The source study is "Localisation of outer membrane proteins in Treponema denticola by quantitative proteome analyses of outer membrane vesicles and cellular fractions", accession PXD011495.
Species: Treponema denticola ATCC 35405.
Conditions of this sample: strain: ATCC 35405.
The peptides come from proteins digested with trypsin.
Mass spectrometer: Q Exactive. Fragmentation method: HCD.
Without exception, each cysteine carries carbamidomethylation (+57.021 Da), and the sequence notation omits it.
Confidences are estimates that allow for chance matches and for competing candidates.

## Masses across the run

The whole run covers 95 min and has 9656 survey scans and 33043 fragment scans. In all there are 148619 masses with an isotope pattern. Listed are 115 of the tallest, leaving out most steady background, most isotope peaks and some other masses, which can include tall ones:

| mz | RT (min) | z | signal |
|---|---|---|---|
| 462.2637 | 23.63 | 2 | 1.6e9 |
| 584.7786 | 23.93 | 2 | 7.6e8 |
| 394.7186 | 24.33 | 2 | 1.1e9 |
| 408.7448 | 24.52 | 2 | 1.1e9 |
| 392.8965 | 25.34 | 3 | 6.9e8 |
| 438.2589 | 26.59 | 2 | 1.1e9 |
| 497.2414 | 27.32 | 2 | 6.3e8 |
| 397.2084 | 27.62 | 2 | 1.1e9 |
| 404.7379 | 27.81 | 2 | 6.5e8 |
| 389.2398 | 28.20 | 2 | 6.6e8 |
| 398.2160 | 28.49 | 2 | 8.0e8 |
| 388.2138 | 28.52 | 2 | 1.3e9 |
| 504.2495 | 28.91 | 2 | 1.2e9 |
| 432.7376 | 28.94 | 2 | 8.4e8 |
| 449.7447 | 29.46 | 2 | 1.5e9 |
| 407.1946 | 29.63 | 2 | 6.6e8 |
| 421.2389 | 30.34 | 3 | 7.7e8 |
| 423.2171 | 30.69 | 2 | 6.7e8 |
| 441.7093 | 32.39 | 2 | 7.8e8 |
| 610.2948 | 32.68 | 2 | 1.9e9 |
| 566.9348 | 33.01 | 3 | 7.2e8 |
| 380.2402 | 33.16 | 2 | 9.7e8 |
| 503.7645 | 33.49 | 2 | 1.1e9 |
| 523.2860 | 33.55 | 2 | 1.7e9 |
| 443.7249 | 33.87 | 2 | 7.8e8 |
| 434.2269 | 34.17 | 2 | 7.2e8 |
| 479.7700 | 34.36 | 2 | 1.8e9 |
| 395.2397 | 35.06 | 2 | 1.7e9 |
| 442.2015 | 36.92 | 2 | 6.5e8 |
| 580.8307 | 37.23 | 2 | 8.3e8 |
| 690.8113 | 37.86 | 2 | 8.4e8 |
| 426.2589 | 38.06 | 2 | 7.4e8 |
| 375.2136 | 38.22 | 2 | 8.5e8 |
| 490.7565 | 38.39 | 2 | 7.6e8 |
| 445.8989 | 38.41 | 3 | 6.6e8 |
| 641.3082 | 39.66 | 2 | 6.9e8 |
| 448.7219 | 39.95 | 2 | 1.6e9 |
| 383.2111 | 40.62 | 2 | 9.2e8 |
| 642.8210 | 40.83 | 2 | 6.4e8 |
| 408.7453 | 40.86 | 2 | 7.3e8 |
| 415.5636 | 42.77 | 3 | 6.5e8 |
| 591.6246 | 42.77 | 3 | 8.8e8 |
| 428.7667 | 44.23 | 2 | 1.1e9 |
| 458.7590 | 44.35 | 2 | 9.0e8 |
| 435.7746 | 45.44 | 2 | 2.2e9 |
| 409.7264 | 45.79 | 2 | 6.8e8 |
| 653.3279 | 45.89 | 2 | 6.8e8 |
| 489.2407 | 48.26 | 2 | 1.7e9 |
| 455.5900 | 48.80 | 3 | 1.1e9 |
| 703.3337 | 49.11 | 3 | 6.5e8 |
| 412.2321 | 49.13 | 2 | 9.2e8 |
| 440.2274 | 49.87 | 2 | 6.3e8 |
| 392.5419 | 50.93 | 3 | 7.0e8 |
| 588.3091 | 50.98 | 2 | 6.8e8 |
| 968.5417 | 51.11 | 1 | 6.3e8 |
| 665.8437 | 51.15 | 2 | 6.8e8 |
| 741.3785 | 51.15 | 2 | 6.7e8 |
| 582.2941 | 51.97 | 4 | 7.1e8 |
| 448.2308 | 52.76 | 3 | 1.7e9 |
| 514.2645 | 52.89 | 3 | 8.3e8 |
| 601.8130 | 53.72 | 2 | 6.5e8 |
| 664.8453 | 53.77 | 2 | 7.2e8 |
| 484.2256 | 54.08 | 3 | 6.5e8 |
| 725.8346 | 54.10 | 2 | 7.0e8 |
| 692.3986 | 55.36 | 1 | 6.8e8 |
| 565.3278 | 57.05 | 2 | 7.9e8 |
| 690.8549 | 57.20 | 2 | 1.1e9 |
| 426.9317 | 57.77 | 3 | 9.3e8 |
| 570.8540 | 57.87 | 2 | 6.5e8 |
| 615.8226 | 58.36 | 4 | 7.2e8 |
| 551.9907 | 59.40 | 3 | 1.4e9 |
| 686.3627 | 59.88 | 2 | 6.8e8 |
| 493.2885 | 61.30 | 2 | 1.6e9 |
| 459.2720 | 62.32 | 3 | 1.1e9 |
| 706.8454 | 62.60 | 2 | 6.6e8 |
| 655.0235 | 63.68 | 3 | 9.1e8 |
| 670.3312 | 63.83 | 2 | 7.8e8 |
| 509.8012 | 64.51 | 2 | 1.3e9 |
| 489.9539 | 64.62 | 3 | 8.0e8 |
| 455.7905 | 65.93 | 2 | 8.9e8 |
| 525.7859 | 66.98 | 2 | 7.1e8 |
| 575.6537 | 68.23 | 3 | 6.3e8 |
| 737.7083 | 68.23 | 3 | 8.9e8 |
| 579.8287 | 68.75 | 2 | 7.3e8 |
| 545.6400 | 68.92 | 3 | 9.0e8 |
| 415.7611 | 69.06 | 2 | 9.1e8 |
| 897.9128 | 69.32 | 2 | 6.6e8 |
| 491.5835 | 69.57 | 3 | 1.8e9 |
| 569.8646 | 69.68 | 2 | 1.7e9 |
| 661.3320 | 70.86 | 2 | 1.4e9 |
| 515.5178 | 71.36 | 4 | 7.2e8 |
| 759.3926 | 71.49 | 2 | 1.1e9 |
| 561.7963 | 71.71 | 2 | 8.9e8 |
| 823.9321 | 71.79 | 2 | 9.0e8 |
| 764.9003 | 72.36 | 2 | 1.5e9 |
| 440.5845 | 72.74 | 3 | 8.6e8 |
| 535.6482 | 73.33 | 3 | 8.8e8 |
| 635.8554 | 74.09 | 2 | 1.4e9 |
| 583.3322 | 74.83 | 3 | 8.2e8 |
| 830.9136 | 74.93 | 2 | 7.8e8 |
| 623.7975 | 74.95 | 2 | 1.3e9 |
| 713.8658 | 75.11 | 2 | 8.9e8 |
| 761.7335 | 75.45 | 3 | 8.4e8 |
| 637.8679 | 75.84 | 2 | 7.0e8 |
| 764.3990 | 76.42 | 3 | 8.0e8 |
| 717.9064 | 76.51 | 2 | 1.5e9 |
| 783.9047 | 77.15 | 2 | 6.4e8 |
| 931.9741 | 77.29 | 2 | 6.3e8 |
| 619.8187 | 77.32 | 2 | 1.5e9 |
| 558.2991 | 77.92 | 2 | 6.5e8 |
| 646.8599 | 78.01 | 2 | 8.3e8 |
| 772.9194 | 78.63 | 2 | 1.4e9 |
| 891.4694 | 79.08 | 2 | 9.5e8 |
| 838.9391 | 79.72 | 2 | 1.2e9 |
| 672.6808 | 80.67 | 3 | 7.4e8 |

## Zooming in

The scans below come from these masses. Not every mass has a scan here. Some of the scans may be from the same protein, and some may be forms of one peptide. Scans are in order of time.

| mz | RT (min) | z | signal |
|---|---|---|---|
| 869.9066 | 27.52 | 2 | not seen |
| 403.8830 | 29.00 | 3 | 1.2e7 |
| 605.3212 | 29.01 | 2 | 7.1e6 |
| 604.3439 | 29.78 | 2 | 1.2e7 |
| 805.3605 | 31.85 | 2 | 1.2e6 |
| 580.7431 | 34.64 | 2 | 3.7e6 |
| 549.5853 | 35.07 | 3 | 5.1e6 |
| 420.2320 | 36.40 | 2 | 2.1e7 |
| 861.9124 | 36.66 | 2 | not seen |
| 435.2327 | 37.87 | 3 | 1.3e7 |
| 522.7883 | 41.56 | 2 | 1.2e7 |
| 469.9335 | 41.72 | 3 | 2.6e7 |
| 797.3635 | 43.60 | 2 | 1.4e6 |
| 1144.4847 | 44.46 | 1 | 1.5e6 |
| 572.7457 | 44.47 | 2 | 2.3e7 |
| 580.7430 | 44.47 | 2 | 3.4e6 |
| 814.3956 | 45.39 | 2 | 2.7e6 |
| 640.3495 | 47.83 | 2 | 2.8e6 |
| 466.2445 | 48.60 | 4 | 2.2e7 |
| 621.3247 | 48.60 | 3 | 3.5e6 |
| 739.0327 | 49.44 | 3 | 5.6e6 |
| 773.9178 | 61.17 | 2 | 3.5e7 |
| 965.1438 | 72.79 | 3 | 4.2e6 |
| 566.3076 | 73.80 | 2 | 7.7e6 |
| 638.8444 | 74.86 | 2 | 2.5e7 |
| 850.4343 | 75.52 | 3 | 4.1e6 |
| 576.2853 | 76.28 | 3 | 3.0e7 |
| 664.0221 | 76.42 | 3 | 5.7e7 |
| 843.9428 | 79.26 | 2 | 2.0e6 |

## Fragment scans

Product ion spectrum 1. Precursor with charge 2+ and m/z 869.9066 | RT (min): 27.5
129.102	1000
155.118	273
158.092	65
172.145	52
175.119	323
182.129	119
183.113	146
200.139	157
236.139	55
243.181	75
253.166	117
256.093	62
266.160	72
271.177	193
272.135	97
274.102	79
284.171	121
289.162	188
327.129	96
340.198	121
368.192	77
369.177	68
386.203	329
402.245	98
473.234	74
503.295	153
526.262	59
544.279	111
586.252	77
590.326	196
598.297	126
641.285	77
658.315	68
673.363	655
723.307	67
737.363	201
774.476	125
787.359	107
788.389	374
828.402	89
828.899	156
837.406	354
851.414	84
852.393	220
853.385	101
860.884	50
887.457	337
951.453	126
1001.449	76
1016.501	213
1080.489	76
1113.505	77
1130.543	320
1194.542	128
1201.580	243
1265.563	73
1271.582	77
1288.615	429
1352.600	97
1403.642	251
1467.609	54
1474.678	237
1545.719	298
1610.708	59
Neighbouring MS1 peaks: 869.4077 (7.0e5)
Annotated peaks: 158.092 [y1-NH3] | 172.145 [a2] | 175.119 [y1] | 182.129 [b2-H2O] | 183.113 [b2-NH3] | 200.139 [b2] | 243.181 [a3] | 253.166 [b3-H2O] | 256.093 [internal ADS-H2O] | 271.177 [b3] | 272.135 [y2-NH3] | 274.102 [internal ADS] | 289.162 [y2] | 368.192 [b4-H2O] | 369.177 [b4-NH3] | 386.203 [b4] | 402.245 [y3] | 473.234 [b5] | 503.295 [y4] | 526.262 [b6-H2O] | 544.279 [b6] | 590.326 [y5] | 641.285 [b7-NH3] | 658.315 [b7] | 673.363 [y6-CH4SO] | 737.363 [y6] | 787.359 [b8] | 788.389 [y7-CH4SO] | 837.406 [precursor-CH4SO(2+)] | 852.393 [y7] | 860.884 [precursor-NH3(2+)] | 887.457 [y8-CH4SO] | 951.453 [y8] | 1001.449 [b10] | 1016.501 [y9-CH4SO] | 1080.489 [y9] | 1130.543 [y10-CH4SO] | 1194.542 [y10] | 1201.580 [y11-CH4SO] | 1265.563 [y11] | 1288.615 [y12-CH4SO] | 1352.600 [y12] | 1403.642 [y13-CH4SO] | 1474.678 [y14-CH4SO] | 1545.719 [y15-CH4SO]
Rank 1: KAADSANEVDM(+15.99)STINR at M+1
Confidence: very strong, 99%
Protein: Flagellar Assembly Protein A N-terminal region domain-containing protein (TDE_1398, Q73MV8)

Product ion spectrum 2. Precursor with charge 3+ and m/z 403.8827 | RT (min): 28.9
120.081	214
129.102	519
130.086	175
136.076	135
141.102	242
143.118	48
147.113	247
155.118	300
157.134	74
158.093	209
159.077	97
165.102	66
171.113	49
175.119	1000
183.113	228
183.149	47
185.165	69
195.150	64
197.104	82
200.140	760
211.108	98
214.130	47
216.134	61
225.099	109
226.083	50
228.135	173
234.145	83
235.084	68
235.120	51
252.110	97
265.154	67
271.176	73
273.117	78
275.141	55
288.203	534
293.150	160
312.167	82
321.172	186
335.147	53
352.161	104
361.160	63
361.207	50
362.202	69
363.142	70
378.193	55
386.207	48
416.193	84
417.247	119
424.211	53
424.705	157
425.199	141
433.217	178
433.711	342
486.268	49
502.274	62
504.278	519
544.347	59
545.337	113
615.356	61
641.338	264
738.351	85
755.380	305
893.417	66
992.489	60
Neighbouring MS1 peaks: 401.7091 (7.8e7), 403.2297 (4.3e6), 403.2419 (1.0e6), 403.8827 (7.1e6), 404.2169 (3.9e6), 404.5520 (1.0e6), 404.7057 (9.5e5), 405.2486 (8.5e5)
Annotated peaks: 158.093 [y1-NH3] | 175.119 [y1] | 197.104 [internal HS-CO] | 200.140 [a2] | 211.108 [b2-NH3] | 225.099 [internal HS] | 228.135 [b2] | 252.110 [internal NH] | 271.176 [y2-NH3] | 288.203 [y2] | 312.167 [y5-H2O(2+)] | 321.172 [y5(2+)] | 378.193 [y6(2+)] | 417.247 [y3] | 433.217 [y7-H2O(2+)] | 433.711 [y7-NH3(2+)] | 486.268 [y4-H2O] | 504.278 [y4] | 641.338 [y5] | 738.351 [y6-NH3] | 755.380 [y6]
Rank 1: NIVQNHSELR
Confidence: very strong, 99%
Protein: Flagellar Assembly Protein A N-terminal region domain-containing protein (TDE_1398, Q73MV8)

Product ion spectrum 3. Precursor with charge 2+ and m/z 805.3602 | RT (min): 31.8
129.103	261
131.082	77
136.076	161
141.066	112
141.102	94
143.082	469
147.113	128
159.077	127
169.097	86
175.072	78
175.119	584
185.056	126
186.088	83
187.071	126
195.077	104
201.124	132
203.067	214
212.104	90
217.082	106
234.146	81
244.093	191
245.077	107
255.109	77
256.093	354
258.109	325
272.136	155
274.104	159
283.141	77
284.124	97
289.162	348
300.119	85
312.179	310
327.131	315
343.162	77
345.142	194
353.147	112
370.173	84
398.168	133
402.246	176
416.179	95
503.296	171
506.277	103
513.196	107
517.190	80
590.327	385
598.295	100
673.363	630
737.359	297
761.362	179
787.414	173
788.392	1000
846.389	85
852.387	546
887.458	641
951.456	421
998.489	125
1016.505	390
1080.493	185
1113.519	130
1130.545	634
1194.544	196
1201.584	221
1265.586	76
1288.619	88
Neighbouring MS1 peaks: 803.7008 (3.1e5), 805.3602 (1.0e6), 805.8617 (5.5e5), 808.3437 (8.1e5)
Annotated peaks: 143.082 [b2] | 175.119 [y1] | 256.093 [internal ADS-H2O] | 258.109 [b3] | 272.136 [y2-NH3] | 274.104 [internal ADS] | 289.162 [y2] | 327.131 [b4-H2O] | 343.162 [internal NEV] | 345.142 [b4] | 398.168 [b5-H2O] | 402.246 [y3] | 416.179 [b5] | 503.296 [y4] | 513.196 [b6-NH3] | 590.327 [y5] | 673.363 [y6-CH4SO] | 737.359 [y6] | 788.392 [y7-CH4SO] | 852.387 [y7] | 887.458 [y8-CH4SO] | 951.456 [y8] | 1016.505 [y9-CH4SO] | 1080.493 [y9] | 1130.545 [y10-CH4SO] | 1194.544 [y10] | 1201.584 [y11-CH4SO] | 1265.586 [y11] | 1288.619 [y12-CH4SO]
Rank 1: AADSANEVDM(+15.99)STINR
Confidence: very strong, 99%
Protein: Flagellar Assembly Protein A N-terminal region domain-containing protein (TDE_1398, Q73MV8)

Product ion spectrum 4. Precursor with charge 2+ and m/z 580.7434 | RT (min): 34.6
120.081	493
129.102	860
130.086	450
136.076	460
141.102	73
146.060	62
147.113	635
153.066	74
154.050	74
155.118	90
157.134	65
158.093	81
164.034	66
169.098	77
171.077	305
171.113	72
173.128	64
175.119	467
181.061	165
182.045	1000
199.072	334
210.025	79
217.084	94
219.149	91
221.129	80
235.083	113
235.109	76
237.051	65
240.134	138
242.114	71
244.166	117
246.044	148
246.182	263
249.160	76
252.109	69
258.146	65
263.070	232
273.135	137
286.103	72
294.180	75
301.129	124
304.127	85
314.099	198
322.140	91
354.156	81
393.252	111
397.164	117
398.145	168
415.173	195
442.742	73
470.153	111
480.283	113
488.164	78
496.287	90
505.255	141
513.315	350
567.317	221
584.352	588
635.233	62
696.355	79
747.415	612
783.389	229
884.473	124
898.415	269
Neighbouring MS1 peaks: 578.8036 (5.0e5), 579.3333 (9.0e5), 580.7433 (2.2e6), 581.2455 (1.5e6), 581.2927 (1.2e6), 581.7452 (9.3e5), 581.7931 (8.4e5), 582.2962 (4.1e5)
Annotated peaks: 120.081 [Imm-F] | 129.102 [y1-H2O] | 130.086 [y1-NH3] | 147.113 [y1] | 199.072 [b2-CH4SO] | 246.182 [y2] | 263.070 [b2] | 304.127 [internal SSF-H2O] | 314.099 [b3-CH4SO] | 322.140 [internal SSF] | 393.252 [y3] | 480.283 [y4] | 567.317 [y5] | 696.355 [y6] | 783.389 [y7] | 898.415 [y8]
Rank 1: DM(+15.99)DSESSFVK
Confidence: very strong, 99%
Protein: Lipoprotein (TDE_2164, Q73KQ3)

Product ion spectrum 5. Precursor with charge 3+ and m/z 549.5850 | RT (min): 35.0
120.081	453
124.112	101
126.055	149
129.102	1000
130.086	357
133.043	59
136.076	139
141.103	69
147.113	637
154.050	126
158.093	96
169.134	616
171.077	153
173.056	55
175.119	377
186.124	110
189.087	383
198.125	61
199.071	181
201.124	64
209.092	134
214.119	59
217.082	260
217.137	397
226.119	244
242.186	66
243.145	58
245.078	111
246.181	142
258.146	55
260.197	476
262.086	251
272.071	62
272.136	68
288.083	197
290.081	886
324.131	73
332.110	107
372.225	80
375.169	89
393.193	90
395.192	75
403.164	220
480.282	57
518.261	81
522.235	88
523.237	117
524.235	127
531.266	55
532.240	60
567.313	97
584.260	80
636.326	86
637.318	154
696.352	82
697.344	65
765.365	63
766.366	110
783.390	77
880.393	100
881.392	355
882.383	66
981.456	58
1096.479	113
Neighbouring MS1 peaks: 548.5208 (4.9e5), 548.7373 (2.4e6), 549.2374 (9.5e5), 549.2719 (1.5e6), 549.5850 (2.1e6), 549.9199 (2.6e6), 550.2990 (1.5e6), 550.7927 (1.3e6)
Relative to scan 4, this peptide measures about 486.26 Da heavier. Shared peaks include scan 4's y1, y2, y4, y5, y6 and y7.
Annotated peaks: 120.081 [Imm-F] | 129.102 [y1-H2O] | 130.086 [y1-NH3] | 147.113 [y1] | 217.137 [a2] | 246.181 [y2] | 332.110 [internal DSE] | 375.169 [b6(2+)] | 480.282 [y4] | 567.313 [y5] | 696.352 [y6] | 766.366 [y7-NH3] | 783.390 [y7] | 881.392 [y8-NH3] | 981.456 [y9-CH4SO] | 1096.479 [y10-CH4SO]
Rank 1: IMNKDM(+15.99)DSESSFVK
Confidence: moderate, 75%
Close rivals: IM(+15.99)NKDMDSESSFVK (very weak, 20%)
The fragments leave the site open.
Protein: Lipoprotein (TDE_2164, Q73KQ3)

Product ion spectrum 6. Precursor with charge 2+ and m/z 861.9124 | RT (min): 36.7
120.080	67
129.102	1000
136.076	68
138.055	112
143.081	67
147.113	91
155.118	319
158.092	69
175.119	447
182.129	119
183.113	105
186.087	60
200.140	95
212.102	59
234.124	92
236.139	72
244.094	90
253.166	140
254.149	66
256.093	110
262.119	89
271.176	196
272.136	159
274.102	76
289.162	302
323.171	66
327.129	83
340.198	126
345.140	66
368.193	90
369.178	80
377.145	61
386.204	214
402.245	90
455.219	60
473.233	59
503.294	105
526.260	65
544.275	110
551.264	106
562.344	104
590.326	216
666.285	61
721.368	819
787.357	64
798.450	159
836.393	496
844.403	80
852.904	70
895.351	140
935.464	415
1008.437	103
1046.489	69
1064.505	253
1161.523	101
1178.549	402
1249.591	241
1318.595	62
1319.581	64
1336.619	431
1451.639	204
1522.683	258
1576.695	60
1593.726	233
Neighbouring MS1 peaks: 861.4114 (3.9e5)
Annotated peaks: 143.081 [internal AA] | 158.092 [y1-NH3] | 175.119 [y1] | 182.129 [b2-H2O] | 183.113 [b2-NH3] | 186.087 [internal AN] | 200.140 [b2] | 244.094 [internal NE] | 253.166 [b3-H2O] | 254.149 [b3-NH3] | 256.093 [internal ADS-H2O] | 271.176 [b3] | 272.136 [y2-NH3] | 274.102 [internal ADS] | 289.162 [y2] | 345.140 [internal AADS] | 368.193 [b4-H2O] | 369.178 [b4-NH3] | 386.204 [b4] | 402.245 [y3] | 473.233 [b5] | 503.294 [y4] | 526.260 [b6-H2O] | 544.275 [b6] | 590.326 [y5] | 721.368 [y6] | 787.357 [b8] | 836.393 [y7] | 852.904 [precursor-NH3(2+)] | 935.464 [y8] | 1046.489 [y9-H2O] | 1064.505 [y9] | 1161.523 [y10-NH3] | 1178.549 [y10] | 1249.591 [y11] | 1319.581 [y12-NH3] | 1336.619 [y12] | 1451.639 [y13] | 1522.683 [y14] | 1576.695 [y15-NH3] | 1593.726 [y15]
Rank 1: KAADSANEVDMSTINR at M+1
Confidence: very strong, 99%
Protein: Flagellar Assembly Protein A N-terminal region domain-containing protein (TDE_1398, Q73MV8)

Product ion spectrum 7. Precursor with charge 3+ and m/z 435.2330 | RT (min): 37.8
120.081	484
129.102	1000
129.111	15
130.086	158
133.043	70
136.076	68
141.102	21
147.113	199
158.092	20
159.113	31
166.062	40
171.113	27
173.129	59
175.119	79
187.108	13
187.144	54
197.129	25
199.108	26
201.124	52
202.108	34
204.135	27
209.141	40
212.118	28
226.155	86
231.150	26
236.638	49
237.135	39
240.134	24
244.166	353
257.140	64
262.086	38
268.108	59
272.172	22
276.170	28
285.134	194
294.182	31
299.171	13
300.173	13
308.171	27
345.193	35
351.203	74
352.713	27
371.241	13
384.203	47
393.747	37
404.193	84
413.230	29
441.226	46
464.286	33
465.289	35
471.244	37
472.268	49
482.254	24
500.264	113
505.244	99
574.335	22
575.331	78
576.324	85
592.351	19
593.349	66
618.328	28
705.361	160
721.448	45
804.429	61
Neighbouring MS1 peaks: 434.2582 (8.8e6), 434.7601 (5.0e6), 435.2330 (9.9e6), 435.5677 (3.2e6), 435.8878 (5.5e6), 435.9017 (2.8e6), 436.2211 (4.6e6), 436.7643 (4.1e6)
Annotated peaks: 120.081 [Imm-F] | 129.102 [y1-H2O] | 130.086 [y1-NH3] | 133.043 [Imm-C(cam)] | 147.113 [y1] | 199.108 [b2-NH3] | 226.155 [y2-H2O] | 244.166 [y2] | 345.193 [b3-H2O] | 384.203 [internal FHV] | 404.193 [y3] | 413.230 [internal KFH] | 471.244 [y8(2+)] | 472.268 [a4] | 482.254 [b4-H2O] | 500.264 [b4] | 505.244 [y4] | 618.328 [y5] | 705.361 [y6] | 804.429 [y7]
Rank 1: SKFHVSITCPK
Confidence: very strong, 99%
Protein: Lipoprotein (TDE_2164, Q73KQ3)

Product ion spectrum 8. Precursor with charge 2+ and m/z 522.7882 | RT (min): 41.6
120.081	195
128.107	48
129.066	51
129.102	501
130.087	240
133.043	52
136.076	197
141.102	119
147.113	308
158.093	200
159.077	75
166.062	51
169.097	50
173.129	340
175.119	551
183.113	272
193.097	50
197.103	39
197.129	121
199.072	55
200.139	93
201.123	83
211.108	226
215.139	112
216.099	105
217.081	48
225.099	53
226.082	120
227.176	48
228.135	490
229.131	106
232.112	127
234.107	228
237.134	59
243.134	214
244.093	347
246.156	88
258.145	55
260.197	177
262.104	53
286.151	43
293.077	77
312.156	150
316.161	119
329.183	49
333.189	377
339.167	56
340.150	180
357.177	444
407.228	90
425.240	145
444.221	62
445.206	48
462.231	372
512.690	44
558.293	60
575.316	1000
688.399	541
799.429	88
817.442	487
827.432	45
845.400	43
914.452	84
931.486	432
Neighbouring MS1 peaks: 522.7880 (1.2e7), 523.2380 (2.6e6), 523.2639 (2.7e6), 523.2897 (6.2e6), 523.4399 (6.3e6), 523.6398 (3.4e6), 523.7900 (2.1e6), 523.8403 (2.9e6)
Annotated peaks: 158.093 [y1-NH3] | 159.077 [internal SA] | 175.119 [y1] | 199.072 [internal ES-H2O] | 200.139 [a2] | 211.108 [b2-NH3] | 215.139 [internal EI-CO] | 216.099 [internal NE-CO] | 217.081 [internal ES] | 226.082 [internal NE-H2O] | 227.176 [internal II] | 228.135 [b2] | 229.131 [y2-NH3] | 243.134 [internal EI] | 244.093 [internal NE] | 246.156 [y2] | 316.161 [y3-NH3] | 329.183 [a3] | 333.189 [y3] | 339.167 [b3-H2O] | 340.150 [b3-NH3] | 357.177 [b3] | 444.221 [y4-H2O] | 445.206 [y4-NH3] | 462.231 [y4] | 558.293 [y5-NH3] | 575.316 [y5] | 688.399 [y6] | 817.442 [y7] | 914.452 [y8-NH3] | 931.486 [y8]
Rank 1: INEIIESAR
Confidence: very strong, 99%
Protein: Flagellar Assembly Protein A N-terminal region domain-containing protein (TDE_1398, Q73MV8)

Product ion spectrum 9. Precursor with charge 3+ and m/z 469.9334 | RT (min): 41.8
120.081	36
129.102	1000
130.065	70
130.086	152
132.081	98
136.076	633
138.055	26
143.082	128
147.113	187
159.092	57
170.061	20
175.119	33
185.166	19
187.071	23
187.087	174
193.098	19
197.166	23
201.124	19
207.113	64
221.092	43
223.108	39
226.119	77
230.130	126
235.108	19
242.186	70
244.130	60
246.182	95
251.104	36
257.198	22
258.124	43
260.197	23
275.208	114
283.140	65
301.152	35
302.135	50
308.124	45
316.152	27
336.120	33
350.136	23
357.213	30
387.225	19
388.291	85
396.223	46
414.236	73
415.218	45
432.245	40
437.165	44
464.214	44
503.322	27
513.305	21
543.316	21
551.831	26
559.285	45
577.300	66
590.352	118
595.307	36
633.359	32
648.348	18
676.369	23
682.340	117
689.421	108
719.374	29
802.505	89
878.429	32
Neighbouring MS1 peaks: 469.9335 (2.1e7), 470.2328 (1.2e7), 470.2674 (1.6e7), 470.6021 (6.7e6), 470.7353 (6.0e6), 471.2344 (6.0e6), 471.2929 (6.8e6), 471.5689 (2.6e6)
Annotated peaks: 129.102 [y1-H2O] | 130.086 [y1-NH3] | 136.076 [Imm-Y] | 143.082 [b2] | 147.113 [y1] | 257.198 [y2-H2O] | 275.208 [y2] | 301.152 [internal GDK] | 302.135 [internal VSD] | 316.152 [internal SDL] | 336.120 [internal YGD] | 357.213 [internal DKL] | 388.291 [y3] | 414.236 [internal GDKL] | 415.218 [internal LVSD] | 464.214 [internal YGDK] | 503.322 [y4] | 543.316 [y10-NH3(2+)] | 551.831 [y10(2+)] | 590.352 [y5] | 633.359 [y11(2+)] | 689.421 [y6] | 719.374 [b7] | 802.505 [y7]
Rank 1: AAYGDKLVSDLKK
Confidence: very strong, 99%
Protein: Lipoprotein (TDE_2164, Q73KQ3)

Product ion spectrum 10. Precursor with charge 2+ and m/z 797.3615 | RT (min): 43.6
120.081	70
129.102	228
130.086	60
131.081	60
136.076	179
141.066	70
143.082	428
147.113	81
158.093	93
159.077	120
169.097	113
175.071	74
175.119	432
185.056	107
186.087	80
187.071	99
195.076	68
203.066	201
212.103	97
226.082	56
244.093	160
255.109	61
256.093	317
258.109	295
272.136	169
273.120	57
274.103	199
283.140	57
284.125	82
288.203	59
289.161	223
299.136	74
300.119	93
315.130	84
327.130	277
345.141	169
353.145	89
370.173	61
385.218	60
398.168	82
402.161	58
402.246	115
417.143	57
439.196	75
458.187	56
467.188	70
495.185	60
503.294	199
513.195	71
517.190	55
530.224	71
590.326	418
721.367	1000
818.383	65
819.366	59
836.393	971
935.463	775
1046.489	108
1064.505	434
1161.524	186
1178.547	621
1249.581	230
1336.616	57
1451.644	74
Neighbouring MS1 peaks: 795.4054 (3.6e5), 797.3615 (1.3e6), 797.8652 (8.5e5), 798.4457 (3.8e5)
Relative to scan 3, the neutral mass is about 16.00 Da lighter. The peaks in common include scan 3's b2, b3, b4, y1, y2, y3, y4 and y5. Shifted by that mass: that scan's y6 to 721.367, y7 to 836.393, y8 to 935.463, y9 to 1064.505, y10 to 1178.547.
Annotated peaks: 131.081 [internal SA-CO] | 141.066 [internal SA-H2O] | 143.082 [b2] | 158.093 [y1-NH3] | 159.077 [internal SA] | 175.071 [internal DS-CO] | 175.119 [y1] | 185.056 [internal DS-H2O] | 186.087 [internal AN] | 187.071 [internal AD] | 203.066 [internal DS] | 226.082 [internal NE-H2O] | 244.093 [internal NE] | 255.109 [internal SAN-H2O] | 256.093 [internal ADS-H2O] | 258.109 [b3] | 272.136 [y2-NH3] | 273.120 [internal SAN] | 274.103 [internal ADS] | 289.161 [y2] | 315.130 [internal ANE] | 327.130 [b4-H2O] | 345.141 [b4] | 385.218 [y3-NH3] | 398.168 [b5-H2O] | 402.161 [internal SANE] | 402.246 [y3] | 458.187 [internal NEVD] | 503.294 [y4] | 513.195 [b6-NH3] | 530.224 [b6] | 590.326 [y5] | 721.367 [y6] | 818.383 [y7-H2O] | 819.366 [y7-NH3] | 836.393 [y7] | 935.463 [y8] | 1046.489 [y9-H2O] | 1064.505 [y9] | 1161.524 [y10-NH3] | 1178.547 [y10] | 1249.581 [y11] | 1336.616 [y12] | 1451.644 [y13]
Rank 1: AADSANEVDMSTINR
Confidence: very strong, 99%
Protein: Flagellar Assembly Protein A N-terminal region domain-containing protein (TDE_1398, Q73MV8)

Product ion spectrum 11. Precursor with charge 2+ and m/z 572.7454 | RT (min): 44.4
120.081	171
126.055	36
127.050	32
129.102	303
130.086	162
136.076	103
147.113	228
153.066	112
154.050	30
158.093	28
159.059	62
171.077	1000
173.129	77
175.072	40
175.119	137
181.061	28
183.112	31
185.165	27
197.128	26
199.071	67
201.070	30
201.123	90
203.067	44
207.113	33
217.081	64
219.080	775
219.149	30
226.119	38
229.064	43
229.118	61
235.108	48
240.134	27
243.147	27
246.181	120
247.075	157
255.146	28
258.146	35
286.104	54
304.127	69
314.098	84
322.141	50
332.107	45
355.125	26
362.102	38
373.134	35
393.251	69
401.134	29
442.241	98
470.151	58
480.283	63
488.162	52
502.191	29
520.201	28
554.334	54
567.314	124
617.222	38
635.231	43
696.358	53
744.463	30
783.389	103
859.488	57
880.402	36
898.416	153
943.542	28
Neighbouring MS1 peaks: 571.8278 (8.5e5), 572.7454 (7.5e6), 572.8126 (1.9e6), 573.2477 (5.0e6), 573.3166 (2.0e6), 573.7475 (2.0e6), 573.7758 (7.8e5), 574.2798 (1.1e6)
Relative to scan 4, this peptide measures about 16.00 Da lighter. The peaks in common include scan 4's y1, y2, y3, y4, y5, y6, y7 and y8. Moved by the same mass: scan 4's b2 to 247.075.
Annotated peaks: 120.081 [Imm-F] | 129.102 [y1-H2O] | 130.086 [y1-NH3] | 147.113 [y1] | 219.080 [a2] | 229.064 [b2-H2O] | 246.181 [y2] | 247.075 [b2] | 304.127 [internal SSF-H2O] | 314.098 [internal DSE-H2O] | 322.141 [internal SSF] | 332.107 [internal DSE] | 362.102 [b3] | 393.251 [y3] | 480.283 [y4] | 567.314 [y5] | 696.358 [y6] | 783.389 [y7] | 880.402 [y8-H2O] | 898.416 [y8]
Rank 1: DMDSESSFVK
Confidence: very strong, 99%
Protein: Lipoprotein (TDE_2164, Q73KQ3)

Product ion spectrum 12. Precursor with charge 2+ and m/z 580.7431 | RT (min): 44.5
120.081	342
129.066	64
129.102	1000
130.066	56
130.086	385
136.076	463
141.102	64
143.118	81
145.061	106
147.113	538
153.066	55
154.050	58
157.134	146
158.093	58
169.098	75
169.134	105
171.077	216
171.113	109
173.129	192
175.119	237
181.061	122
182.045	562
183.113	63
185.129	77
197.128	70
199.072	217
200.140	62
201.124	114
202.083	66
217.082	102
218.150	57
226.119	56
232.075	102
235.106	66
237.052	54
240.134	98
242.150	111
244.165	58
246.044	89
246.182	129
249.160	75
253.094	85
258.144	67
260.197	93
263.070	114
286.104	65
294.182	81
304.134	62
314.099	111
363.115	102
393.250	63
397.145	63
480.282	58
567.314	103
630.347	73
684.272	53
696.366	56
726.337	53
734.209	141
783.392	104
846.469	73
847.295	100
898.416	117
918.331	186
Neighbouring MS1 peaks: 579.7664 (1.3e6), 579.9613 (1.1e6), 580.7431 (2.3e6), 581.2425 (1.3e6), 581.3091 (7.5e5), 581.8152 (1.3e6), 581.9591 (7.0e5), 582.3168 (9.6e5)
Same precursor as scan 4, but 10 min later. Shared peaks include scan 4's b2, y1, y2, y3, y4, y5, y7 and y8.
Annotated peaks: 120.081 [Imm-F] | 129.102 [y1-H2O] | 130.086 [y1-NH3] | 147.113 [y1] | 199.072 [b2-CH4SO] | 246.182 [y2] | 263.070 [b2] | 314.099 [b3-CH4SO] | 393.250 [y3] | 480.282 [y4] | 567.314 [y5] | 783.392 [y7] | 898.416 [y8]
Rank 1: DM(+15.99)DSESSFVK
Confidence: very strong, 99%
Protein: Lipoprotein (TDE_2164, Q73KQ3)

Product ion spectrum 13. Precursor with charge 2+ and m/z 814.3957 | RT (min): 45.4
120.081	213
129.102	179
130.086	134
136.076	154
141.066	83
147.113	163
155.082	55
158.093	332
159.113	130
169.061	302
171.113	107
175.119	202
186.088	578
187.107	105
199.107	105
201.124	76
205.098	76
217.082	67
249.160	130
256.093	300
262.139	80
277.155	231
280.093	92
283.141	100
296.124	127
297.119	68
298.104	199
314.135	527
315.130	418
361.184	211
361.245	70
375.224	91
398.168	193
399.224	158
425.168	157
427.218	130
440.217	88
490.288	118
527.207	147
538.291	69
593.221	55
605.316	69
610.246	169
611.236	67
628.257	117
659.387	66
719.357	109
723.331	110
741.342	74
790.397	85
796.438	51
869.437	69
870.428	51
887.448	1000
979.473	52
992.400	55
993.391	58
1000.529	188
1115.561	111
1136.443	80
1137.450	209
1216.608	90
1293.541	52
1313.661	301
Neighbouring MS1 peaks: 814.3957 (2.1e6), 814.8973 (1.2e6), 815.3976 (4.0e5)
Annotated peaks: 129.102 [y1-H2O] | 130.086 [y1-NH3] | 147.113 [y1] | 158.093 [a2] | 169.061 [b2-NH3] | 171.113 [internal PT-CO] | 186.088 [b2] | 199.107 [internal PT] | 217.082 [internal TD] | 283.141 [internal PAN] | 296.124 [internal PTD-H2O] | 297.119 [b3-H2O] | 298.104 [b3-NH3] | 314.135 [internal PTD] | 315.130 [b3] | 361.245 [y3] | 398.168 [internal PAND] | 427.218 [internal PTDL] | 490.288 [y4] | 527.207 [internal PANDE] | 605.316 [y5] | 610.246 [b6-H2O] | 611.236 [b6-NH3] | 628.257 [b6] | 719.357 [y6] | 723.331 [b7-H2O] | 741.342 [b7] | 790.397 [y7] | 869.437 [y8-H2O] | 870.428 [y8-NH3] | 887.448 [y8] | 1000.529 [y9] | 1115.561 [y10] | 1216.608 [y11] | 1313.661 [y12]
Rank 1: NAEPTDLPANDETIK
Confidence: very strong, 99%
Protein: Flagellar Assembly Protein A N-terminal region domain-containing protein (TDE_1398, Q73MV8)

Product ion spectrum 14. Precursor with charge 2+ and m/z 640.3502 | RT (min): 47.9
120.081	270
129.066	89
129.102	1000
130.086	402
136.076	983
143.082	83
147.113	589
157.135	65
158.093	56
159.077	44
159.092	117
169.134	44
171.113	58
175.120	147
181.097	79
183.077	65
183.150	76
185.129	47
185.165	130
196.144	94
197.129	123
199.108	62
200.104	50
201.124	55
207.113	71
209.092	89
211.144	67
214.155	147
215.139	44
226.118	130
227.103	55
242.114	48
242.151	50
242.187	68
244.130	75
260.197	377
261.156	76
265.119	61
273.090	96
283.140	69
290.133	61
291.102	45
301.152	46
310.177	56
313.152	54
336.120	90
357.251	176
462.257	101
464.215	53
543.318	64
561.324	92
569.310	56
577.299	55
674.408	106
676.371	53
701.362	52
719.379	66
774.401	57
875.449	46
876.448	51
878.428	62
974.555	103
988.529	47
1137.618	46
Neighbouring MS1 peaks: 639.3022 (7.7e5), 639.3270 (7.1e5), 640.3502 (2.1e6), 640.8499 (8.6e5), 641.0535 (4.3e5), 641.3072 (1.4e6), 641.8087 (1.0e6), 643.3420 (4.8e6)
Compared with scan 9, the neutral mass is about 128.09 Da lighter. Recurring here: that scan's b2, b7 and y1. Shifted by that mass, divided by the ion's charge: scan 9's y3 to 260.197 (y2 here), y5 to 462.257 (y4 here), y6 to 561.324 (y5 here), y7 to 674.408 (y6 here), y11(2+) to 569.310 (y10(2+) here).
Annotated peaks: 129.102 [y1-H2O] | 130.086 [y1-NH3] | 136.076 [Imm-Y] | 143.082 [b2] | 147.113 [y1] | 242.187 [y2-H2O] | 260.197 [y2] | 301.152 [internal GDK] | 336.120 [internal YGD] | 462.257 [y4] | 464.215 [internal YGDK] | 543.318 [y5-H2O] | 561.324 [y5] | 569.310 [y10(2+)] | 674.408 [y6] | 701.362 [b7-H2O] | 719.379 [b7] | 974.555 [y9] | 1137.618 [y10]
Rank 1: AAYGDKLVSDLK
Confidence: very strong, 99%
Protein: Lipoprotein (TDE_2164, Q73KQ3)

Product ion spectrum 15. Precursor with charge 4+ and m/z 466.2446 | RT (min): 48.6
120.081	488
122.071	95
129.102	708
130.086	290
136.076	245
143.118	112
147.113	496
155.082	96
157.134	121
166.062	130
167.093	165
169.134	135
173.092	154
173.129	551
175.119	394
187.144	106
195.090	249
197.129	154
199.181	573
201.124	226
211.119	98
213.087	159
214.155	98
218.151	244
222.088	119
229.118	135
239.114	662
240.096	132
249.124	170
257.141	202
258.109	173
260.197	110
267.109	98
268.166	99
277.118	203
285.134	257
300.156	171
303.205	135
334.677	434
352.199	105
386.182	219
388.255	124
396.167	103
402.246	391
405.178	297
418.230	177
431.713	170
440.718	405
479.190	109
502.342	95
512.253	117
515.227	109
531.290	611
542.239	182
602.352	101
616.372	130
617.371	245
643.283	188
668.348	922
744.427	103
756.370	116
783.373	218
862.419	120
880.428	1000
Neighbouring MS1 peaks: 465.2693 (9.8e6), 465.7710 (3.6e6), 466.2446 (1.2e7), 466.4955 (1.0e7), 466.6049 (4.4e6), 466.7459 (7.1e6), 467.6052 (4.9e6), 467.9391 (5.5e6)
Annotated peaks: 120.081 [Imm-F] | 175.119 [y1] | 199.181 [a2] | 257.141 [y4-H2O(2+)] | 334.677 [y5(2+)] | 352.199 [internal ITH] | 386.182 [internal THF] | 402.246 [y3] | 405.178 [internal FEQ] | 431.713 [y7-H2O(2+)] | 440.718 [y7(2+)] | 479.190 [internal PDHE] | 512.253 [y12(3+)] | 515.227 [internal THFE] | 531.290 [y4] | 542.239 [internal HFEQ] | 668.348 [y5] | 783.373 [y6] | 862.419 [y7-H2O] | 880.428 [y7]
Rank 1: LITHFEQIPDHEVQR
Confidence: very strong, 99%
Protein: Flagellar Assembly Protein A N-terminal region domain-containing protein (TDE_1398, Q73MV8)

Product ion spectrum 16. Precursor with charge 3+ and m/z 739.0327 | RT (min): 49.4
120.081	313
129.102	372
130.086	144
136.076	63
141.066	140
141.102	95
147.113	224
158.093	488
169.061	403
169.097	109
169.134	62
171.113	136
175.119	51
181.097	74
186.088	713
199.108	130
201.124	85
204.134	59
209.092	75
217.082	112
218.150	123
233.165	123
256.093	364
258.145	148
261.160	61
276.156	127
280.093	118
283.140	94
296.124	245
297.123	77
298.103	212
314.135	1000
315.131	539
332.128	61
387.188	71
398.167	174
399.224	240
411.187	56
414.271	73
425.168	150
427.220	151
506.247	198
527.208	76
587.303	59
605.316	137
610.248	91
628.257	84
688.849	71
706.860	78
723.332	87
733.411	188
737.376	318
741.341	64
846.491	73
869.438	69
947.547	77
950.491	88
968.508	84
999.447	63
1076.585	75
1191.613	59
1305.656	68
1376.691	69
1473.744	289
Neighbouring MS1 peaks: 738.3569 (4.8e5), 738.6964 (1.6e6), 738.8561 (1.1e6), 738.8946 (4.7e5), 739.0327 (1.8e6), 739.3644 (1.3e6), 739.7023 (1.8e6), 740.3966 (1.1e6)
Annotated peaks: 129.102 [y1-H2O] | 130.086 [y1-NH3] | 141.102 [internal PA-CO] | 147.113 [y1] | 158.093 [a2] | 169.061 [b2-NH3] | 169.097 [internal PA] | 171.113 [internal PT-CO] | 181.097 [internal PT-H2O] | 186.088 [b2] | 199.108 [internal PT] | 201.124 [internal VT] | 217.082 [internal TD] | 258.145 [y2-H2O] | 276.156 [y2] | 283.140 [internal PAN] | 296.124 [internal PTD-H2O] | 297.123 [b3-H2O] | 298.103 [b3-NH3] | 314.135 [internal PTD] | 315.131 [b3] | 387.188 [y3-H2O] | 398.167 [internal PAND] | 427.220 [internal PTDL] | 506.247 [y4] | 527.208 [internal PANDE] | 587.303 [y5-H2O] | 605.316 [y5] | 610.248 [b6-H2O] | 628.257 [b6] | 688.849 [y12(2+)] | 723.332 [b7-H2O] | 733.411 [y6] | 737.376 [y13(2+)] | 741.341 [b7] | 846.491 [y7] | 947.547 [y8] | 1076.585 [y9] | 1191.613 [y10] | 1305.656 [y11] | 1376.691 [y12] | 1473.744 [y13]
Rank 1: NAEPTDLPANDETIKVTEEK at M+1
Confidence: very strong, 99%
Protein: Flagellar Assembly Protein A N-terminal region domain-containing protein (TDE_1398, Q73MV8)

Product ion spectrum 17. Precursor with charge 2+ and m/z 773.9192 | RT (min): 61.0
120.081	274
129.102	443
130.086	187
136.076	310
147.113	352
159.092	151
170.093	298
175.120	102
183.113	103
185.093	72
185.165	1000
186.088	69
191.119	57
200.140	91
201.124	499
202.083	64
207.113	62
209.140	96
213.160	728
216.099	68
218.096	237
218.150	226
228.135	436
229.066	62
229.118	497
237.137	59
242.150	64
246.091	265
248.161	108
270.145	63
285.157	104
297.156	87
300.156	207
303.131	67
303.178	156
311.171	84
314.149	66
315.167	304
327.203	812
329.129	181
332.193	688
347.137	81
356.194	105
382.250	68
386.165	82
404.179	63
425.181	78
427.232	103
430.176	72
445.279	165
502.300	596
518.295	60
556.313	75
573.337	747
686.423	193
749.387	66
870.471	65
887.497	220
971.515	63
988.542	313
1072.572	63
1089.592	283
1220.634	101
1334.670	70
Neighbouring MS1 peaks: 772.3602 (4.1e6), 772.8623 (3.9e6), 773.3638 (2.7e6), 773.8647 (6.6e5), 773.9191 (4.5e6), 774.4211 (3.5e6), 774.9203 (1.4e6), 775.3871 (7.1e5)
Annotated peaks: 129.102 [y1-H2O] | 130.086 [y1-NH3] | 147.113 [y1] | 185.165 [a2] | 186.088 [internal NA] | 200.140 [y2-H2O] | 201.124 [y2-NH3] | 202.083 [internal NS] | 213.160 [b2] | 216.099 [internal TN] | 218.096 [internal NM-CO] | 218.150 [y2] | 228.135 [internal LN] | 242.150 [internal IAG] | 246.091 [internal NM] | 285.157 [internal GIN] | 303.131 [internal TNS] | 315.167 [y3-NH3] | 327.203 [b3] | 329.129 [internal NMT-H2O] | 332.193 [y3] | 347.137 [internal NMT] | 356.194 [internal AGIN] | 404.179 [internal TTNS] | 445.279 [y4] | 502.300 [y5] | 556.313 [y6-NH3] | 573.337 [y6] | 686.423 [y7] | 870.471 [y9-NH3] | 887.497 [y9] | 971.515 [y10-NH3] | 988.542 [y10] | 1072.572 [y11-NH3] | 1089.592 [y11] | 1220.634 [y12] | 1334.670 [y13]
Rank 1: VLNMTTNSIAGINAK
Confidence: very strong, 99%
Protein: Lipoprotein (TDE_2164, Q73KQ3)

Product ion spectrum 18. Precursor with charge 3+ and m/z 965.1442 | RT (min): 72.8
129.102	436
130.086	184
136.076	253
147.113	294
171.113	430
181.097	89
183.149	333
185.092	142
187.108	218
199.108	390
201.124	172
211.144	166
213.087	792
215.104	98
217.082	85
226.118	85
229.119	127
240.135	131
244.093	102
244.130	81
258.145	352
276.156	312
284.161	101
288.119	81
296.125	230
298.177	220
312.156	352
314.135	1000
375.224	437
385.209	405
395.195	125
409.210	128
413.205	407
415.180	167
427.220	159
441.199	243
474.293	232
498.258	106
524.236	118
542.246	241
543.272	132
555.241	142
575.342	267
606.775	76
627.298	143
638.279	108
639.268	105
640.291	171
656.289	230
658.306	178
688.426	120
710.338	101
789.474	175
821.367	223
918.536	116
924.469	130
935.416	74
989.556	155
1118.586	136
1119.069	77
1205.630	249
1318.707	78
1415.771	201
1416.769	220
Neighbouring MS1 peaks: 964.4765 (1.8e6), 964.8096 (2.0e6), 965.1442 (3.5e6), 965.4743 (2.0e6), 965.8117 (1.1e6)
Annotated peaks: 129.102 [y1-H2O] | 130.086 [y1-NH3] | 136.076 [Imm-Y] | 147.113 [y1] | 171.113 [a2] | 181.097 [b2-H2O] | 183.149 [internal PL-CO] | 185.092 [internal PD-CO] | 187.108 [internal DV-CO] | 199.108 [b2] | 201.124 [internal LS] | 211.144 [internal PL] | 213.087 [internal PD] | 215.104 [internal DV] | 217.082 [internal TD] | 229.119 [internal VE] | 244.093 [internal EN] | 244.130 [internal DK] | 258.145 [y2-H2O] | 276.156 [y2] | 288.119 [internal SEA] | 296.125 [b3-H2O] | 298.177 [internal PLS] | 312.156 [internal PDV] | 314.135 [b3] | 375.224 [y3] | 385.209 [a4] | 395.195 [b4-H2O] | 413.205 [b4] | 415.180 [internal PTTD] | 427.220 [internal PLSE] | 441.199 [internal PDVE] | 474.293 [y4] | 498.258 [internal PLSEA] | 524.236 [b5-H2O] | 542.246 [b5] | 555.241 [internal PDVEN] | 575.342 [y5] | 627.298 [internal PLSEAE] | 638.279 [b6-H2O] | 639.268 [b6-NH3] | 656.289 [b6] | 658.306 [internal PTTDKD] | 688.426 [y6] | 789.474 [y7] | 989.556 [y9] | 1118.586 [y10] | 1205.630 [y11] | 1318.707 [y12] | 1415.771 [y13] | 1416.769 [y13+i]
Rank 1: TPDVENPTTDKDYPLSEAETLTVVEK at M+2
Confidence: very strong, 99%
Protein: Flagellar Assembly Protein A N-terminal region domain-containing protein (TDE_1398, Q73MV8)

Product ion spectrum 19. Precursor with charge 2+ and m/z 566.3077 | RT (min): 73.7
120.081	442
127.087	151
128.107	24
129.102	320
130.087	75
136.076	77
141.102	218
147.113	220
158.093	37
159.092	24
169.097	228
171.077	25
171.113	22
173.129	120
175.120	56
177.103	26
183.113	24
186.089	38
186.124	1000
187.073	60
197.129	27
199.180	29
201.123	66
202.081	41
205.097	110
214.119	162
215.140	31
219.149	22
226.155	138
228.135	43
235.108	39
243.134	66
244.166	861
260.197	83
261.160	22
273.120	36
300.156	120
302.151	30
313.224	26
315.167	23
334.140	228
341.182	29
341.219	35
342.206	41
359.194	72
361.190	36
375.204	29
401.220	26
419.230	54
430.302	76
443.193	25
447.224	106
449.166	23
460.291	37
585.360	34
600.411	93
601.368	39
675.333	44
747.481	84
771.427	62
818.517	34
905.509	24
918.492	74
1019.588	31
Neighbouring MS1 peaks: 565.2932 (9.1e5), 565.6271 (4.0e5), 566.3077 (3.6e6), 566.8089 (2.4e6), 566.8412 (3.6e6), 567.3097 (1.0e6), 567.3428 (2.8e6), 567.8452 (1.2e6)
Annotated peaks: 120.081 [Imm-F] | 129.102 [y1-H2O] | 130.087 [y1-NH3] | 147.113 [y1] | 177.103 [internal FG-CO] | 186.124 [a2] | 187.073 [internal GE] | 205.097 [internal FG] | 214.119 [b2] | 215.140 [internal EL-CO] | 226.155 [y2-H2O] | 243.134 [internal EL] | 244.166 [y2] | 300.156 [internal GEL] | 334.140 [internal FGE] | 341.182 [y3-H2O] | 342.206 [internal LID] | 359.194 [y3] | 361.190 [b3] | 447.224 [internal FGEL] | 585.360 [y5] | 771.427 [y7] | 918.492 [y8]
Rank 1: NVFGELIDPK
Confidence: very strong, 99%
Protein: Flagellar Assembly Protein A N-terminal region domain-containing protein (TDE_1398, Q73MV8)

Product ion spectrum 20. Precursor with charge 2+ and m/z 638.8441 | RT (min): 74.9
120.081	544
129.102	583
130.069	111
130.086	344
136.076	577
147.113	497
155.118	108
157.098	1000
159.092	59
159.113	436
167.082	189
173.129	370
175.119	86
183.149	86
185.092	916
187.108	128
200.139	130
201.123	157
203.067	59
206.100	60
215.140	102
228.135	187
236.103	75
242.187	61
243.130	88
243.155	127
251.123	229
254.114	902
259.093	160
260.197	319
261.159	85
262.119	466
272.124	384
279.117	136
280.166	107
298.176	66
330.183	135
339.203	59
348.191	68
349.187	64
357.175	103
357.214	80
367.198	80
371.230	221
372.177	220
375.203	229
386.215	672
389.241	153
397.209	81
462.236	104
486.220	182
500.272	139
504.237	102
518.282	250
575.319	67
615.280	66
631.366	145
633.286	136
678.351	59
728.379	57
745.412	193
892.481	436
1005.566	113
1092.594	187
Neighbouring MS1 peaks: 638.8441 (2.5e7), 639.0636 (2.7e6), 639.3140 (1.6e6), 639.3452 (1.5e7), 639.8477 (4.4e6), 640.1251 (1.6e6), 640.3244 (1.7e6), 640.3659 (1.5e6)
Annotated peaks: 120.081 [Imm-F] | 129.102 [y1-H2O] | 130.086 [y1-NH3] | 147.113 [y1] | 157.098 [a2] | 167.082 [b2-H2O] | 173.129 [internal SI-CO] | 185.092 [b2] | 200.139 [internal NI-CO] | 201.123 [internal SI] | 228.135 [internal NI] | 242.187 [y2-H2O] | 254.114 [b3-H2O] | 259.093 [internal EE] | 260.197 [y2] | 261.159 [internal IF] | 262.119 [internal FN] | 272.124 [b3] | 280.166 [internal PSI-H2O] | 298.176 [internal PSI] | 330.183 [internal SIF-H2O] | 348.191 [internal SIF] | 357.175 [internal NIE] | 367.198 [b4-H2O] | 371.230 [y3-H2O] | 372.177 [internal IEE] | 375.203 [internal IFN] | 389.241 [y3] | 462.236 [internal SIFN] | 486.220 [internal NIEE] | 500.272 [y4-H2O] | 518.282 [y4] | 631.366 [y5] | 728.379 [y6-NH3] | 745.412 [y6] | 892.481 [y7] | 1005.566 [y8] | 1092.594 [y9]
Rank 1: SPSIFNIEEIK
Confidence: very strong, 99%
Protein: Lipoprotein (TDE_2164, Q73KQ3)

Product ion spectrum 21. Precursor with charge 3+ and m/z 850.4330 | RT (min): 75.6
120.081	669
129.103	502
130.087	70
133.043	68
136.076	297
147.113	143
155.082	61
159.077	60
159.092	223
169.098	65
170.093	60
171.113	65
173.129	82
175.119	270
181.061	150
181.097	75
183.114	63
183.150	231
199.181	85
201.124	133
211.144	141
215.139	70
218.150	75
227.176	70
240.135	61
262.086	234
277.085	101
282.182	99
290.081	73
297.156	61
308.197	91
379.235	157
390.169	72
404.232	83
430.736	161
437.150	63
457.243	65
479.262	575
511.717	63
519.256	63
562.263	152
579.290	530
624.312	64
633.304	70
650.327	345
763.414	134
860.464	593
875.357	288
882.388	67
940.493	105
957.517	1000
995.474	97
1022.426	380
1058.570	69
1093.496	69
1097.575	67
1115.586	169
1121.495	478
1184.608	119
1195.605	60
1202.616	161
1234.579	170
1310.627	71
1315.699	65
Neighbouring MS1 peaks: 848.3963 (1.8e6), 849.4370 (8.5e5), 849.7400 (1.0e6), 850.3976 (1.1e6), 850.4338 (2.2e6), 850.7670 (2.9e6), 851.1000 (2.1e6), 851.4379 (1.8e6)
Annotated peaks: 120.081 [Imm-F] | 133.043 [Imm-C(cam)] | 136.076 [Imm-Y] | 155.082 [internal PG] | 159.077 [internal GT] | 169.098 [internal AP] | 173.129 [internal LS-CO] | 175.119 [y1] | 183.114 [internal LS-H2O] | 199.181 [internal IL-CO] | 201.124 [internal LS] | 211.144 [b2-NH3] | 227.176 [internal IL] | 262.086 [internal EC-CO] | 282.182 [internal PIA] | 290.081 [internal EC] | 308.197 [internal PPI] | 379.235 [internal PPIA] | 430.736 [y8(2+)] | 437.150 [internal CEF] | 457.243 [b4] | 479.262 [y9(2+)] | 511.717 [b8(2+)] | 562.263 [y5-NH3] | 579.290 [y5] | 633.304 [y6-NH3] | 650.327 [y6] | 763.414 [y7] | 860.464 [y8] | 875.357 [b7] | 940.493 [y9-NH3] | 957.517 [y9] | 1022.426 [b8] | 1058.570 [y10] | 1093.496 [a9] | 1097.575 [y11-H2O] | 1115.586 [y11] | 1121.495 [b9] | 1184.608 [y12-H2O] | 1202.616 [y12] | 1234.579 [b10] | 1315.699 [y13]
Rank 1: KVNDECEFVILSGTPPIAPGSYR
Confidence: very strong, 99%
Protein: Flagellar Assembly Protein A N-terminal region domain-containing protein (TDE_1398, Q73MV8)

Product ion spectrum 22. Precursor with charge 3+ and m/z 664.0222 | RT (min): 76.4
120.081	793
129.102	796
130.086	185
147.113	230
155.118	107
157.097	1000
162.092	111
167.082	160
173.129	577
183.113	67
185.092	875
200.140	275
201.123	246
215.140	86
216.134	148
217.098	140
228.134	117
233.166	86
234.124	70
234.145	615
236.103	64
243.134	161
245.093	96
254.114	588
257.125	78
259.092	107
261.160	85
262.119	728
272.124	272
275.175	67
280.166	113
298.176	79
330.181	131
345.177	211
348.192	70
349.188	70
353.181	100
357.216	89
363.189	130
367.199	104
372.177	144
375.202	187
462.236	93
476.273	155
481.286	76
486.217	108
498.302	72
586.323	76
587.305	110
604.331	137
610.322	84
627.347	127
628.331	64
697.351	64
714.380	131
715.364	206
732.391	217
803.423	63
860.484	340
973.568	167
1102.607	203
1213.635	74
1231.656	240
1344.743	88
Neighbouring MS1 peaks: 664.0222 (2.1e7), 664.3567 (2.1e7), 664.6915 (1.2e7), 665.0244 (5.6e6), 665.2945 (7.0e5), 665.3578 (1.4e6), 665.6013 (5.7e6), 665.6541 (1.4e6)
Relative to scan 20, the neutral mass is about 713.37 Da heavier. Recurring here: that scan's b2, b3 and y1. Moved by the same mass: that scan's y2 to 973.568 (y8 here), y3 to 1102.607 (y9 here), y4 to 1231.656 (y10 here), y5 to 1344.743 (y11 here).
Annotated peaks: 120.081 [Imm-F] | 129.102 [y1-H2O] | 130.086 [y1-NH3] | 147.113 [y1] | 157.097 [a2] | 167.082 [b2-H2O] | 173.129 [internal SI-CO] | 183.113 [internal SI-H2O] | 185.092 [b2] | 200.140 [internal NI-CO] | 201.123 [internal SI] | 215.140 [internal IE-CO] | 216.134 [y2-H2O] | 228.134 [internal NI] | 233.166 [internal IF-CO] | 234.124 [internal FN-CO] | 234.145 [y2] | 243.134 [internal IE] | 254.114 [b3-H2O] | 257.125 [internal QQ] | 259.092 [internal EE] | 261.160 [internal IF] | 262.119 [internal FN] | 272.124 [b3] | 280.166 [internal PSI-H2O] | 298.176 [internal PSI] | 330.181 [internal SIF-H2O] | 345.177 [y3-H2O] | 348.192 [internal SIF] | 363.189 [y3] | 367.199 [b4-H2O] | 372.177 [internal IEE] | 375.202 [internal IFN] | 462.236 [internal SIFN] | 476.273 [y4] | 486.217 [internal NIEE] | 498.302 [internal IKQQ] | 586.323 [y5-H2O] | 587.305 [y5-NH3] | 604.331 [y5] | 714.380 [y6-H2O] | 715.364 [y6-NH3] | 732.391 [y6] | 803.423 [y13(2+)] | 860.484 [y7] | 973.568 [y8] | 1102.607 [y9] | 1213.635 [y10-H2O] | 1231.656 [y10] | 1344.743 [y11]
Rank 1: SPSIFNIEEIKQQLESK
Confidence: very strong, 99%
Protein: Lipoprotein (TDE_2164, Q73KQ3)

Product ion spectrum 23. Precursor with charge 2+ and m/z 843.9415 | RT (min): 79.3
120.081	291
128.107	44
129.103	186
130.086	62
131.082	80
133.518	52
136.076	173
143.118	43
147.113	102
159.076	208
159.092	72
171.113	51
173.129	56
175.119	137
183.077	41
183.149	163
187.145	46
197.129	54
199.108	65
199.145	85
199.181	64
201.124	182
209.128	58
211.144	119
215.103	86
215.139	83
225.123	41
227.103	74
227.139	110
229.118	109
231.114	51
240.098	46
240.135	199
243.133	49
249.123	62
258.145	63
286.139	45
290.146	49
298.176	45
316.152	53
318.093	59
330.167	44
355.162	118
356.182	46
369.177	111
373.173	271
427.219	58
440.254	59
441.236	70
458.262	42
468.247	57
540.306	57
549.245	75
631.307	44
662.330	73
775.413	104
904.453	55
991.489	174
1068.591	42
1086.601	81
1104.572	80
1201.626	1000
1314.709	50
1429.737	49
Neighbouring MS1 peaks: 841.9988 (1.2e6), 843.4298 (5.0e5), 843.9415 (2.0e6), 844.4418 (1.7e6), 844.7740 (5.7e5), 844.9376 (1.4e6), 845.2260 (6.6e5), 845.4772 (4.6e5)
Annotated peaks: 131.082 [a2] | 159.076 [b2] | 173.129 [internal TV-CO] | 183.149 [internal IP-CO] | 201.124 [internal TV] | 211.144 [internal IP] | 215.103 [internal VD] | 215.139 [internal EL-CO] | 225.123 [internal EL-H2O] | 229.118 [internal DI] | 240.135 [b3-H2O] | 243.133 [internal EL] | 258.145 [b3] | 290.146 [y2] | 298.176 [internal PLS] | 316.152 [internal TVD] | 330.167 [internal LSE] | 355.162 [b4-H2O] | 373.173 [b4] | 427.219 [internal PLSE] | 468.247 [b5-H2O] | 540.306 [internal PLSEL] | 549.245 [y4] | 662.330 [y5] | 775.413 [y6] | 904.453 [y7] | 991.489 [y8] | 1104.572 [y9] | 1201.626 [y10] | 1314.709 [y11] | 1429.737 [y12]
Rank 1: GTVDIPLSELLCVRD
Confidence: very strong, 99%
Protein: Lipoprotein (TDE_2164, Q73KQ3)

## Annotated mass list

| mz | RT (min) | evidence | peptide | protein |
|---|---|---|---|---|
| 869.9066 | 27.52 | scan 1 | KAADSANEVDM(+15.99)STINR at M+1 | Flagellar Assembly Protein A N-terminal region domain-containing protein (Q73MV8) |
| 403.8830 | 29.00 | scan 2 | NIVQNHSELR | Flagellar Assembly Protein A N-terminal region domain-containing protein (Q73MV8) |
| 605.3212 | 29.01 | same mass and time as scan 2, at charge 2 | NIVQNHSELR | Flagellar Assembly Protein A N-terminal region domain-containing protein (Q73MV8) |
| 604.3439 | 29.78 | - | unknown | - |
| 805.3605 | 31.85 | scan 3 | AADSANEVDM(+15.99)STINR | Flagellar Assembly Protein A N-terminal region domain-containing protein (Q73MV8) |
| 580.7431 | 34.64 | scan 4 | DM(+15.99)DSESSFVK | Lipoprotein (Q73KQ3) |
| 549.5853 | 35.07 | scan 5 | IMNKDM(+15.99)DSESSFVK (site uncertain) | Lipoprotein (Q73KQ3) |
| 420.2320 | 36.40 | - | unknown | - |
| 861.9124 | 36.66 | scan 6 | KAADSANEVDMSTINR at M+1 | Flagellar Assembly Protein A N-terminal region domain-containing protein (Q73MV8) |
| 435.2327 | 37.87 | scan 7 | SKFHVSITCPK | Lipoprotein (Q73KQ3) |
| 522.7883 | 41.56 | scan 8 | INEIIESAR | Flagellar Assembly Protein A N-terminal region domain-containing protein (Q73MV8) |
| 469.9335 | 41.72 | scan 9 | AAYGDKLVSDLKK | Lipoprotein (Q73KQ3) |
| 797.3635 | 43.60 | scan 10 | AADSANEVDMSTINR | Flagellar Assembly Protein A N-terminal region domain-containing protein (Q73MV8) |
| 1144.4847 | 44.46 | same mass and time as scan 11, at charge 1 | DMDSESSFVK | Lipoprotein (Q73KQ3) |
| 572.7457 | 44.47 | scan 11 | DMDSESSFVK | Lipoprotein (Q73KQ3) |
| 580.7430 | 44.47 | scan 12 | DM(+15.99)DSESSFVK | Lipoprotein (Q73KQ3) |
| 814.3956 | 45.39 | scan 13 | NAEPTDLPANDETIK | Flagellar Assembly Protein A N-terminal region domain-containing protein (Q73MV8) |
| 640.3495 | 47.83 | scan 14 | AAYGDKLVSDLK | Lipoprotein (Q73KQ3) |
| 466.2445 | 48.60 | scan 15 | LITHFEQIPDHEVQR | Flagellar Assembly Protein A N-terminal region domain-containing protein (Q73MV8) |
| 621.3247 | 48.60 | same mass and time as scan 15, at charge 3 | LITHFEQIPDHEVQR | Flagellar Assembly Protein A N-terminal region domain-containing protein (Q73MV8) |
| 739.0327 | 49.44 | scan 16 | NAEPTDLPANDETIKVTEEK at M+1 | Flagellar Assembly Protein A N-terminal region domain-containing protein (Q73MV8) |
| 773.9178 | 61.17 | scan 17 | VLNMTTNSIAGINAK | Lipoprotein (Q73KQ3) |
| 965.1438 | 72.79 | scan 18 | TPDVENPTTDKDYPLSEAETLTVVEK at M+2 | Flagellar Assembly Protein A N-terminal region domain-containing protein (Q73MV8) |
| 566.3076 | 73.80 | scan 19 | NVFGELIDPK | Flagellar Assembly Protein A N-terminal region domain-containing protein (Q73MV8) |
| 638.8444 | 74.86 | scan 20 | SPSIFNIEEIK | Lipoprotein (Q73KQ3) |
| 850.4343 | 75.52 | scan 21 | KVNDECEFVILSGTPPIAPGSYR | Flagellar Assembly Protein A N-terminal region domain-containing protein (Q73MV8) |
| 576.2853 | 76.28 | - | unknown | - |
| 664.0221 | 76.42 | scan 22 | SPSIFNIEEIKQQLESK | Lipoprotein (Q73KQ3) |
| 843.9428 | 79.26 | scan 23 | GTVDIPLSELLCVRD | Lipoprotein (Q73KQ3) |

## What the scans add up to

- Scans 1, 2, 3, 6, 8, 10, 13, 15, 16, 18, 19 and 21: 10 peptides of Flagellar Assembly Protein A N-terminal region domain-containing protein (TDE_1398, Q73MV8). These scans cover residues 98-113, 161-175, 187-212, 251-260, 336-367 and 403-432 of its 728 residues.
- Scans 4, 5, 7, 9, 11, 12, 14, 17, 20, 22 and 23: 9 peptides of Lipoprotein (TDE_2164, Q73KQ3). These scans cover residues 64-80, 84-98, 101-114, 170-193 and 213-227 of its 235 residues.